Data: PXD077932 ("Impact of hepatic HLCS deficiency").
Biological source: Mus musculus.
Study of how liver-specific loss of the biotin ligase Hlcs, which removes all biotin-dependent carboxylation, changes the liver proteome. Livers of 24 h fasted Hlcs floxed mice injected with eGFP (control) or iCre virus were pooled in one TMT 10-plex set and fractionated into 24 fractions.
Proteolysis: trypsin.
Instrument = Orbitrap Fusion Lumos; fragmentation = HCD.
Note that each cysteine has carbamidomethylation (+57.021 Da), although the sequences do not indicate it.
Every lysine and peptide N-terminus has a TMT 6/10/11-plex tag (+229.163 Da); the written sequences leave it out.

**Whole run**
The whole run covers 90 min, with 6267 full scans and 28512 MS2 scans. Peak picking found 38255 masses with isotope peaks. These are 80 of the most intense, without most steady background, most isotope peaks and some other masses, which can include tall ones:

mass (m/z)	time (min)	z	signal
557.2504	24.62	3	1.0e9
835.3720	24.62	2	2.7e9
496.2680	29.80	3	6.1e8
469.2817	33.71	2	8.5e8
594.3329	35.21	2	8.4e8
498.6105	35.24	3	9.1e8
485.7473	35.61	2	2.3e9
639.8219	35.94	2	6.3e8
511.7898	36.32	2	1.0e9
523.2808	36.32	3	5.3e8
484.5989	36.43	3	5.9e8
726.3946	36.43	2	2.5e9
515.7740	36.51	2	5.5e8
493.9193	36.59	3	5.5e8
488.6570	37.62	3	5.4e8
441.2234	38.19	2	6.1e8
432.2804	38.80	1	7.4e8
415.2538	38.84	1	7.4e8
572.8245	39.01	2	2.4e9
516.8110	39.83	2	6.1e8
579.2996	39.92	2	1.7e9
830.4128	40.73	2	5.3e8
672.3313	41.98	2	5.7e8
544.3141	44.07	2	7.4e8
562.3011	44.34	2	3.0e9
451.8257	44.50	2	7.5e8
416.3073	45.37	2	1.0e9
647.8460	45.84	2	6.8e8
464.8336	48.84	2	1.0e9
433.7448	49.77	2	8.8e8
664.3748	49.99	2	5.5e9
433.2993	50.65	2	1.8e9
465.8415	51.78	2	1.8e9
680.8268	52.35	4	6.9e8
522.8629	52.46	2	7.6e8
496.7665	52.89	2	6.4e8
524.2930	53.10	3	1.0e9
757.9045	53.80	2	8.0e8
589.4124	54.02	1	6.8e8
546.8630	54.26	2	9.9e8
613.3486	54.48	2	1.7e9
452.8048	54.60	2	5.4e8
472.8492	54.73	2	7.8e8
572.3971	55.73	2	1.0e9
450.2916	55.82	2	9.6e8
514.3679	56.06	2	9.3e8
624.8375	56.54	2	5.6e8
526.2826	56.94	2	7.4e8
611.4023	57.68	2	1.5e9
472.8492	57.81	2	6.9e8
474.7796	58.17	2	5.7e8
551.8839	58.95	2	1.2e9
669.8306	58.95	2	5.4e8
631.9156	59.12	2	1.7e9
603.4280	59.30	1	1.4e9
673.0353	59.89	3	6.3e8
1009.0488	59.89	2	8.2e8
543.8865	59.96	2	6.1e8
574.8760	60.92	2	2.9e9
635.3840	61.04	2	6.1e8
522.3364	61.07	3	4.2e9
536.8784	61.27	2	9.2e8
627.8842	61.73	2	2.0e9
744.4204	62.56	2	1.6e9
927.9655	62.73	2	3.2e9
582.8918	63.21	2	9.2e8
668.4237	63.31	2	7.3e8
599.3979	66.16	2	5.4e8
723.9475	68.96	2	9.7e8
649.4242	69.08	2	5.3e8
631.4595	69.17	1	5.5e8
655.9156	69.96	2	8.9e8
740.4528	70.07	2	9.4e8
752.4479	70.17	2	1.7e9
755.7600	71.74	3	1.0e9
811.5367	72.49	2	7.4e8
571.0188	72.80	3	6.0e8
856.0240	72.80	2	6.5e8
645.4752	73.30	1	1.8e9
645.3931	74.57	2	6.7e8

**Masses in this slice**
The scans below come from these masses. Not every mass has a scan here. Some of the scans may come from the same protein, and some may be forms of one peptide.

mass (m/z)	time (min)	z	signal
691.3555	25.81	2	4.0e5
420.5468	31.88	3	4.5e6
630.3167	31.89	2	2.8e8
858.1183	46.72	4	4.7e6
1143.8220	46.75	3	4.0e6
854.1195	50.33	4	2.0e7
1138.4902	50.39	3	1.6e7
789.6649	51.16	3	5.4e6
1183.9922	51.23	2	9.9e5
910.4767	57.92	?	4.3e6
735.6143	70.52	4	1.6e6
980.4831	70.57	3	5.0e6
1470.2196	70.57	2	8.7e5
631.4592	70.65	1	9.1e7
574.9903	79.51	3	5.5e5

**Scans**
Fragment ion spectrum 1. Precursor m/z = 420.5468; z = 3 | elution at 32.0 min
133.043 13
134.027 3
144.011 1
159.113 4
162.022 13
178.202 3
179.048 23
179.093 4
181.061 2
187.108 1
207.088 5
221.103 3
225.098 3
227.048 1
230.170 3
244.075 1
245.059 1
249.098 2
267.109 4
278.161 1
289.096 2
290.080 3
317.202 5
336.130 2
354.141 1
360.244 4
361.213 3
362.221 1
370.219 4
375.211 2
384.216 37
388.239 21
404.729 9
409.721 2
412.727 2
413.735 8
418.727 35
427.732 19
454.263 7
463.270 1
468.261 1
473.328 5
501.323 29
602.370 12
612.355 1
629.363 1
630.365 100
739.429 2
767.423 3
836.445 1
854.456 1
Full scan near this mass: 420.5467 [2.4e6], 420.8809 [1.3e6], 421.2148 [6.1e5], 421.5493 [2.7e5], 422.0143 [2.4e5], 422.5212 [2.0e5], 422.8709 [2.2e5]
Assignments: 133.043 (immonium C(cam)), 159.113 (internal-SV-CO), 179.048 (y1), 187.108 (internal-SV), 207.088 (internal-HS-H2O), 225.098 (internal-HS), 230.170 (intact tag), 249.098 (internal-EH-H2O), 267.109 (internal-EH), 289.096 (y2-H2O), 290.080 (y2-NH3), 317.202 (b1), 336.130 (internal-EHS-H2O), 354.141 (internal-EHS), 360.244 (a2), 375.211 (b5-H2O++), 384.216 (b5++), 388.239 (b2), 418.727 (b6-H2O++), 427.732 (b6++), 468.261 (b7-H2O++), 473.328 (a3), 501.323 (b3), 602.370 (a4), 612.355 (b4-H2O), 630.365 (b4), 739.429 (a5), 767.423 (b5), 836.445 (b6-H2O), 854.456 (b6)
Peptide: SALEHSVQC
ID confidence: 99%

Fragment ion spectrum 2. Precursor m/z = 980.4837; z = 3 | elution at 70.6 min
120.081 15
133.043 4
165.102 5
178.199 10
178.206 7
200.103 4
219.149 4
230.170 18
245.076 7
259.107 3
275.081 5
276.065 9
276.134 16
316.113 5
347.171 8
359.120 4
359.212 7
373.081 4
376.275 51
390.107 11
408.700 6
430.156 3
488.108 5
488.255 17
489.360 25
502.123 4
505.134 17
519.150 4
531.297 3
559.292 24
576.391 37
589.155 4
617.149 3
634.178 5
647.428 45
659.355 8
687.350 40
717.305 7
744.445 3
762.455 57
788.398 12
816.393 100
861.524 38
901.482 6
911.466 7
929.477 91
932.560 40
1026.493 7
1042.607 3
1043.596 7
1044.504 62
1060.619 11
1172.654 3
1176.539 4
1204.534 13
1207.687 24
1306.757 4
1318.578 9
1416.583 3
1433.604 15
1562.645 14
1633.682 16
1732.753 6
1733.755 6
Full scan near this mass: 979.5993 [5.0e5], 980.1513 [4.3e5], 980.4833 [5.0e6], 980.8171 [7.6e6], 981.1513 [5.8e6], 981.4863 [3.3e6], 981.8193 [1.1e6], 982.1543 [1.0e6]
Assignments: 120.081 (immonium F), 133.043 (immonium C(cam)), 200.103 (internal-AQ), 230.170 (intact tag), 245.076 (internal-DE), 275.081 (internal-CN), 276.065 (internal-DC), 276.134 (internal-FQ), 316.113 (internal-DEA), 347.171 (internal-FQA), 359.120 (internal-NDE), 359.212 (b1), 376.275 (y1), 390.107 (internal-DCN), 430.156 (internal-NDEA), 488.255 (b2), 489.360 (y2), 505.134 (internal-DCND), 519.150 (internal-CNDE), 531.297 (a3), 559.292 (b3), 576.391 (y3), 647.428 (y4), 659.355 (a4), 687.350 (b4), 744.445 (y5-H2O), 762.455 (y5), 788.398 (a5), 816.393 (b5), 861.524 (y6), 901.482 (a6), 911.466 (b6-H2O), 929.477 (b6), 932.560 (y7), 1026.493 (b7-H2O), 1042.607 (y8-H2O), 1043.596 (y8-NH3), 1044.504 (b7), 1060.619 (y8), 1176.539 (a8), 1204.534 (b8), 1207.687 (y9), 1306.757 (y10), 1318.578 (b9), 1416.583 (b10-NH3), 1433.604 (b10), 1562.645 (b11), 1633.682 (b12), 1732.753 (b13), 1733.755 (b13 13C)
Peptide: EEAQEIDCNDEAVFQAVDASLK
ID confidence: 99%

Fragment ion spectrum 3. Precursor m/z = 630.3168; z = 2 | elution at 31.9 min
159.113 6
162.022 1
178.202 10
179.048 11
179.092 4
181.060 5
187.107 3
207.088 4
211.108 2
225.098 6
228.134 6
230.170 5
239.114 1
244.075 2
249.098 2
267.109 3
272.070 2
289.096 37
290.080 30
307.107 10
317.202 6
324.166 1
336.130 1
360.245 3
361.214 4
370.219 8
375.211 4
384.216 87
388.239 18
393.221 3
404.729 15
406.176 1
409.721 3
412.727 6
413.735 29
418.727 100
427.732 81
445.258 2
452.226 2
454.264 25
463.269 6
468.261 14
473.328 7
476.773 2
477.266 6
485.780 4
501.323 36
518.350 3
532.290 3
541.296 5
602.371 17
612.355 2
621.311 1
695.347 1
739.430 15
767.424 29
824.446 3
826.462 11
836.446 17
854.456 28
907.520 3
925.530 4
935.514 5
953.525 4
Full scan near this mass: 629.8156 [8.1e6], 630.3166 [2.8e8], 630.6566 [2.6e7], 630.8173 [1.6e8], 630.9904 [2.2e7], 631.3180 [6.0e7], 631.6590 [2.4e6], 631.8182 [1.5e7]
Same neutral mass as scan 1, at another charge and at about the same time. Recurring here: that scan's b1, b2, b3, b5, b5++, b6, b6++ and y1.
Assignments: 159.113 (internal-SV-CO), 179.048 (y1), 187.107 (internal-SV), 207.088 (internal-HS-H2O), 225.098 (internal-HS), 228.134 (internal-VQ), 230.170 (intact tag), 239.114 (internal-EH-CO), 249.098 (internal-EH-H2O), 267.109 (internal-EH), 289.096 (y2-H2O), 290.080 (y2-NH3), 307.107 (y2), 317.202 (b1), 324.166 (internal-HSV), 360.245 (a2), 375.211 (b5-H2O++), 384.216 (b5++), 388.239 (b2), 406.176 (y3), 418.727 (b6-H2O++), 427.732 (b6++), 452.226 (internal-HSVQ), 468.261 (b7-H2O++), 473.328 (a3), 477.266 (b7++), 501.323 (b3), 532.290 (b8-H2O++), 541.296 (b8++), 612.355 (b4-H2O), 621.311 (parent-H2O++), 739.430 (a5), 767.424 (b5), 826.462 (a6), 836.446 (b6-H2O), 854.456 (b6), 925.530 (a7), 935.514 (b7-H2O), 953.525 (b7)
Peptide: SALEHSVQC
ID confidence: 99%

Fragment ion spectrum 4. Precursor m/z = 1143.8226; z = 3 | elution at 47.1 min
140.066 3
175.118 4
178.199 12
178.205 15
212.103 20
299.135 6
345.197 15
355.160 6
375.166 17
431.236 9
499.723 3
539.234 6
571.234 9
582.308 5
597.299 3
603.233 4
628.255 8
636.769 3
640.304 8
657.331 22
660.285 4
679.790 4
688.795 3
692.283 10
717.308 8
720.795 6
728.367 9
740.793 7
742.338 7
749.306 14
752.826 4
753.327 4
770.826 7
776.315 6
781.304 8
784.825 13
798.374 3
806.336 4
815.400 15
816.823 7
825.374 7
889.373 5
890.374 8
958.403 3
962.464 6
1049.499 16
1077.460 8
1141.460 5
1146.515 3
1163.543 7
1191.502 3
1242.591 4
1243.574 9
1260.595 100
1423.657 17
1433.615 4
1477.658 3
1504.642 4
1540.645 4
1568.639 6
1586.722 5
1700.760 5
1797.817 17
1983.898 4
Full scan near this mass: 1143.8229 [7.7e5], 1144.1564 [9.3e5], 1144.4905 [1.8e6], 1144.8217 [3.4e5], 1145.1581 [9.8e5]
Assignments: 175.118 (y1), 212.103 (internal-PN), 299.135 (internal-PNS), 345.197 (b1), 355.160 (internal-PEQ), 375.166 (internal-PNY), 431.236 (y3), 582.308 (b4-CH4SO), 603.233 (b8++), 640.304 (y5-NH3), 657.331 (y5), 728.367 (y6), 742.338 (b5-CH4SO), 781.304 (b12++), 798.374 (y7-NH3), 806.336 (b5), 815.400 (y7), 816.823 (b13++), 889.373 (b6-CH4SO), 962.464 (y8), 1049.499 (y9), 1141.460 (b8-CH4SO), 1146.515 (y10-NH3), 1163.543 (y10), 1242.591 (y11-H2O), 1243.574 (y11-NH3), 1260.595 (y11), 1423.657 (y12), 1568.639 (b13-CH4SO), 1586.722 (y13), 1700.760 (y14), 1797.817 (y15)
Peptide: DGPM(ox)CM(ox)HDNQGGAPNYYPNSFSAPEQQR
ID confidence: 99%

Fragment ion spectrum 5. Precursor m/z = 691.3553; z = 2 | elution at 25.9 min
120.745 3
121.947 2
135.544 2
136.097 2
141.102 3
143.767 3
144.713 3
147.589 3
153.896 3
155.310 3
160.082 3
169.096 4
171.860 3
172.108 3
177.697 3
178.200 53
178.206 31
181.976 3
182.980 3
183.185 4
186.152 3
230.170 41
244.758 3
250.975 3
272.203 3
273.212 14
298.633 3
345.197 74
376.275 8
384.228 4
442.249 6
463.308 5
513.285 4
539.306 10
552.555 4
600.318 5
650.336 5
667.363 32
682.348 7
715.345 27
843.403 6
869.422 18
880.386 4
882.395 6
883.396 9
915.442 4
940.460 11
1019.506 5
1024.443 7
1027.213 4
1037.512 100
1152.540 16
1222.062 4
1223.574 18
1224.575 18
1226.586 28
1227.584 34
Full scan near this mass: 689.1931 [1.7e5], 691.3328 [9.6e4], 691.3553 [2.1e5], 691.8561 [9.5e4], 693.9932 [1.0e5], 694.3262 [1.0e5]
Assignments: 141.102 (internal-PA-CO), 169.096 (internal-PA), 230.170 (intact tag), 345.197 (b1), 376.275 (y1), 442.249 (b2), 513.285 (b3), 539.306 (y2), 600.318 (b4), 650.336 (y3-NH3), 667.363 (y3), 682.348 (parent-H2O++), 715.345 (b5), 843.403 (b6), 869.422 (y5), 940.460 (y6), 1019.506 (y7-H2O), 1037.512 (y7)
Peptide: DPASDQM(diox)K
ID confidence: 90%

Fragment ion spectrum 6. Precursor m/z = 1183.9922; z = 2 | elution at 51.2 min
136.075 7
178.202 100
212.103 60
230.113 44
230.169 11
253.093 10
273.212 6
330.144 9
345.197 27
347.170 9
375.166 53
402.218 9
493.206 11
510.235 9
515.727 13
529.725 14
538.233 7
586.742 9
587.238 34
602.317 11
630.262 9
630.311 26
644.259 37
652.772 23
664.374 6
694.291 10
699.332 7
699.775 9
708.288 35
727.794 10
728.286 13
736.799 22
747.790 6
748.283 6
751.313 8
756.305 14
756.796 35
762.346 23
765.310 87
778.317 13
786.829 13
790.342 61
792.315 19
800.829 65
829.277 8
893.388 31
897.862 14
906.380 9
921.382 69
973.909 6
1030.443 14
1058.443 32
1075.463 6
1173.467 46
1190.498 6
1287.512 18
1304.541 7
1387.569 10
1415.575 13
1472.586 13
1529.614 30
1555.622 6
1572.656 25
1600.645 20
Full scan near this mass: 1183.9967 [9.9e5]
Assignments: 136.075 (immonium Y), 212.103 (y2-H2O), 230.113 (y2), 230.169 (intact tag), 253.093 (internal-HD), 345.197 (b1), 375.166 (y3-H2O), 402.218 (b2), 538.233 (y4-H2O), 602.317 (a4), 630.311 (b4), 644.259 (b9++), 699.775 (b10-NH3++), 708.288 (b10++), 727.794 (b11-H2O++), 728.286 (b11-NH3++), 736.799 (b11++), 756.305 (b12-H2O++), 756.796 (b12-NH3++), 762.346 (a5), 765.310 (b12++), 790.342 (b5), 792.315 (b13-NH3++), 800.829 (b13++), 893.388 (a6), 897.862 (b15-NH3++), 906.380 (b15++), 921.382 (b6), 1030.443 (a7), 1058.443 (b7), 1173.467 (b8), 1287.512 (b9), 1387.569 (a10), 1415.575 (b10), 1472.586 (b11), 1529.614 (b12), 1572.656 (a13), 1600.645 (b13)
Peptide: DGPMCMHDNQGGAPNYYPN
ID confidence: 99%

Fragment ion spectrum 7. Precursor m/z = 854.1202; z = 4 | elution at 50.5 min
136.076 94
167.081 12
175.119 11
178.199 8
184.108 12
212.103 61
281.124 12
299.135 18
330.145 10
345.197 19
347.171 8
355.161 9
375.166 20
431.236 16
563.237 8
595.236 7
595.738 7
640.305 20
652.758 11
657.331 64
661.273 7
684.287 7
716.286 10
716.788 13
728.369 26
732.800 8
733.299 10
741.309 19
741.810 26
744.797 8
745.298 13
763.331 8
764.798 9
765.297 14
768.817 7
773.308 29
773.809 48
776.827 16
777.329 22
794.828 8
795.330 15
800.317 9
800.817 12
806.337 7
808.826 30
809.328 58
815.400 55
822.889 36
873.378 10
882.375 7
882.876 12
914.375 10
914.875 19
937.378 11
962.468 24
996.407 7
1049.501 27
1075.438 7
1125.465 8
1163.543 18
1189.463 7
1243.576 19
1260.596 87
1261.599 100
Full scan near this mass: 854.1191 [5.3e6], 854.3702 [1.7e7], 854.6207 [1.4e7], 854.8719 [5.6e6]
Against scan 4, the neutral mass is about 15.99 Da lighter. Recurring here: scan 4's y3, y5, y6, y7, y8, y9, y10 and y11. Shifted by that mass, divided by the ion's charge: that scan's b8++ to 595.236, b12++ to 773.308, b13++ to 808.826.
Assignments: 136.076 (immonium Y), 175.119 (y1), 184.108 (internal-PN-CO), 212.103 (internal-PN), 281.124 (internal-PNS-H2O), 299.135 (internal-PNS), 345.197 (b1), 355.161 (internal-PEQ), 375.166 (internal-PNY), 431.236 (y3), 595.236 (b8++), 595.738 (b8++ 13C), 640.305 (y5-NH3), 657.331 (y5), 716.286 (b10++), 716.788 (b10++ 13C), 728.369 (y6), 744.797 (b11++), 745.298 (b11++ 13C), 764.798 (b12-NH3++), 765.297 (b12-NH3++ 13C), 773.308 (b12++), 773.809 (b12++ 13C), 800.317 (b13-NH3++), 800.817 (b13-NH3++ 13C), 806.337 (b5), 808.826 (b13++), 815.400 (y7), 873.378 (b6-CH4SO), 914.375 (b15++), 914.875 (b15++ 13C), 937.378 (b6), 962.468 (y8), 1049.501 (y9), 1125.465 (b8-CH4SO), 1163.543 (y10), 1189.463 (b8), 1243.576 (y11-NH3), 1260.596 (y11), 1261.599 (y11 13C)
Peptide: DGPM(ox)CMHDNQGGAPNYYPNSFSAPEQQR
ID confidence: 95%

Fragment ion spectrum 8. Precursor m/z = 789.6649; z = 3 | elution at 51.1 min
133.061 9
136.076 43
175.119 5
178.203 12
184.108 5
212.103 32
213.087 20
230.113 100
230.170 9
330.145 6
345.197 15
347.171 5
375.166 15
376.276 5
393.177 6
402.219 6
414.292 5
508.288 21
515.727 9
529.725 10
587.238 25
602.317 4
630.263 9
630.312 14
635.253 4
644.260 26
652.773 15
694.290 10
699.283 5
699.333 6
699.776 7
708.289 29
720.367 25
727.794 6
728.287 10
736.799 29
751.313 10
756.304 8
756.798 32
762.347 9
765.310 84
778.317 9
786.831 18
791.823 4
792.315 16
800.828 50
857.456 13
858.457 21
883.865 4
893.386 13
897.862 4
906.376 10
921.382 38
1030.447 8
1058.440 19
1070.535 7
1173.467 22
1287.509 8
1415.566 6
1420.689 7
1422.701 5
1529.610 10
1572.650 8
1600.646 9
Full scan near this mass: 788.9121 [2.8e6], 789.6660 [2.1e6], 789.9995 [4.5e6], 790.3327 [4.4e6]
The same neutral mass as scan 6, at another charge and at about the same time. The peaks in common include that scan's b10++, b11++, b12, b12++, b13, b13++, b15++ and y2.
Assignments: 133.061 (y1), 136.076 (immonium Y), 212.103 (y2-H2O), 213.087 (y2-NH3), 230.113 (y2), 230.170 (intact tag), 345.197 (b1), 375.166 (y3-H2O), 393.177 (y3), 402.219 (b2), 529.725 (b7++), 587.238 (b8++), 602.317 (a4), 630.312 (b4), 635.253 (b9-H2O++), 644.260 (b9++), 699.283 (b10-H2O++), 699.776 (b10-NH3++), 708.289 (b10++), 727.794 (b11-H2O++), 728.287 (b11-NH3++), 736.799 (b11++), 756.304 (b12-H2O++), 756.798 (b12-NH3++), 765.310 (b12++), 791.823 (b13-H2O++), 792.315 (b13-NH3++), 800.828 (b13++), 893.386 (a6), 897.862 (b15-NH3++), 906.376 (b15++), 921.382 (b6), 1030.447 (a7), 1058.440 (b7), 1173.467 (b8), 1287.509 (b9), 1415.566 (b10), 1529.610 (b12), 1572.650 (a13), 1600.646 (b13)
Peptide: DGPMCMHDNQGGAPNYYPN
ID confidence: 99%

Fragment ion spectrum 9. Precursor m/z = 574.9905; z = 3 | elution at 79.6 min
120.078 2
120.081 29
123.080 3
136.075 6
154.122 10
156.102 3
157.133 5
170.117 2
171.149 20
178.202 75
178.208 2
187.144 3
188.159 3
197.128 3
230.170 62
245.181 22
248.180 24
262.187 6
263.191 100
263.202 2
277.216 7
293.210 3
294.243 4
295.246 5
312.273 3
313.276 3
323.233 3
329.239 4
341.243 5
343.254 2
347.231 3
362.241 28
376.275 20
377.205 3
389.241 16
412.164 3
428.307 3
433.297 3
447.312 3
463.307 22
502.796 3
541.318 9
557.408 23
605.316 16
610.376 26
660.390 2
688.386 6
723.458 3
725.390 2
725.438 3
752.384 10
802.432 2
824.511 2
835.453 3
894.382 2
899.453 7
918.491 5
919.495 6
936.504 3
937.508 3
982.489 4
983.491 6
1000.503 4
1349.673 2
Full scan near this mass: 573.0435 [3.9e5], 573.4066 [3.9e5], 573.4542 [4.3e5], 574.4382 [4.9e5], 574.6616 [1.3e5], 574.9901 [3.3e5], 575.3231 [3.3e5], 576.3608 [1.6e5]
Assignments: 120.081 (immonium F), 230.170 (intact tag), 376.275 (y1), 377.205 (b1), 463.307 (y2), 541.318 (b3-CH4SO), 605.316 (b3), 610.376 (y3), 688.386 (b4-CH4SO), 723.458 (y4), 752.384 (b4), 824.511 (y5), 835.453 (b5-CH4SO), 899.453 (b5), 936.504 (b6-CH4SO), 937.508 (b6-CH4SO 13C), 982.489 (b6-H2O), 1000.503 (b6)
Peptide: M(ox)LDFFTIFSK
ID confidence: 99%

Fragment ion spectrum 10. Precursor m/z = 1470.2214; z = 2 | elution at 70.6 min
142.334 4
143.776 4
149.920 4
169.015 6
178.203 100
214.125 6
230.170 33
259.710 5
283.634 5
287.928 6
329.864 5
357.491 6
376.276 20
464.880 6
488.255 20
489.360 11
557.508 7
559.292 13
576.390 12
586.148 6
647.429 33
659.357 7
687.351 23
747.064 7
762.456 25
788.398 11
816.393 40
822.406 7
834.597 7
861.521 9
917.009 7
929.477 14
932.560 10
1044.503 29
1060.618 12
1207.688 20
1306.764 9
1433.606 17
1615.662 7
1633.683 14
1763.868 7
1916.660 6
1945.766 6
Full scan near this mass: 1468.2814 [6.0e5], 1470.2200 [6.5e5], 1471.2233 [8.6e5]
Same neutral mass as scan 2, at another charge and at about the same time. The peaks in common include scan 2's y3, y4, y5, y6, y7, y8, y9 and y10.
Assignments: 230.170 (intact tag), 376.276 (y1), 488.255 (b2), 489.360 (y2), 559.292 (b3), 576.390 (y3), 647.429 (y4), 659.357 (a4), 687.351 (b4), 762.456 (y5), 788.398 (a5), 816.393 (b5), 861.521 (y6), 929.477 (b6), 932.560 (y7), 1044.503 (b7), 1060.618 (y8), 1207.688 (y9), 1306.764 (y10), 1433.606 (b10), 1615.662 (b12-H2O), 1633.683 (b12)
Peptide: EEAQEIDCNDEAVFQAVDASLK
ID confidence: 99%

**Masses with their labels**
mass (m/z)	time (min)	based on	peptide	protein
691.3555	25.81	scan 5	DPASDQM(diox)K	Cat
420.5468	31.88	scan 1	SALEHSVQC	Cat
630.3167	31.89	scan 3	SALEHSVQC	Cat
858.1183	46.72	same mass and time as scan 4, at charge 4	DGPM(ox)CM(ox)HDNQGGAPNYYPNSFSAPEQQR	Cat
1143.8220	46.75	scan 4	DGPM(ox)CM(ox)HDNQGGAPNYYPNSFSAPEQQR	Cat
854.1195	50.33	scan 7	DGPM(ox)CMHDNQGGAPNYYPNSFSAPEQQR	Cat
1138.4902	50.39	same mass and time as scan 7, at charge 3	DGPM(ox)CMHDNQGGAPNYYPNSFSAPEQQR	Cat
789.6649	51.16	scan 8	DGPMCMHDNQGGAPNYYPN	Cat
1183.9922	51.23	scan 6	DGPMCMHDNQGGAPNYYPN	Cat
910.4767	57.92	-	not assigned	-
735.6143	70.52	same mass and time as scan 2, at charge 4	EEAQEIDCNDEAVFQAVDASLK	Kng2
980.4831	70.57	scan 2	EEAQEIDCNDEAVFQAVDASLK	Kng2
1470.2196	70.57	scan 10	EEAQEIDCNDEAVFQAVDASLK	Kng2
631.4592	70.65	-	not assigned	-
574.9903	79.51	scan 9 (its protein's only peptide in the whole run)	M(ox)LDFFTIFSK	Srpra (rests on one peptide)

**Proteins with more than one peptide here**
- Scans 1, 3, 4, 5, 6, 7 and 8: 4 peptides of Catalase (Cat, P24270). These scans cover residues 6-13 and 389-425 of its 527 residues.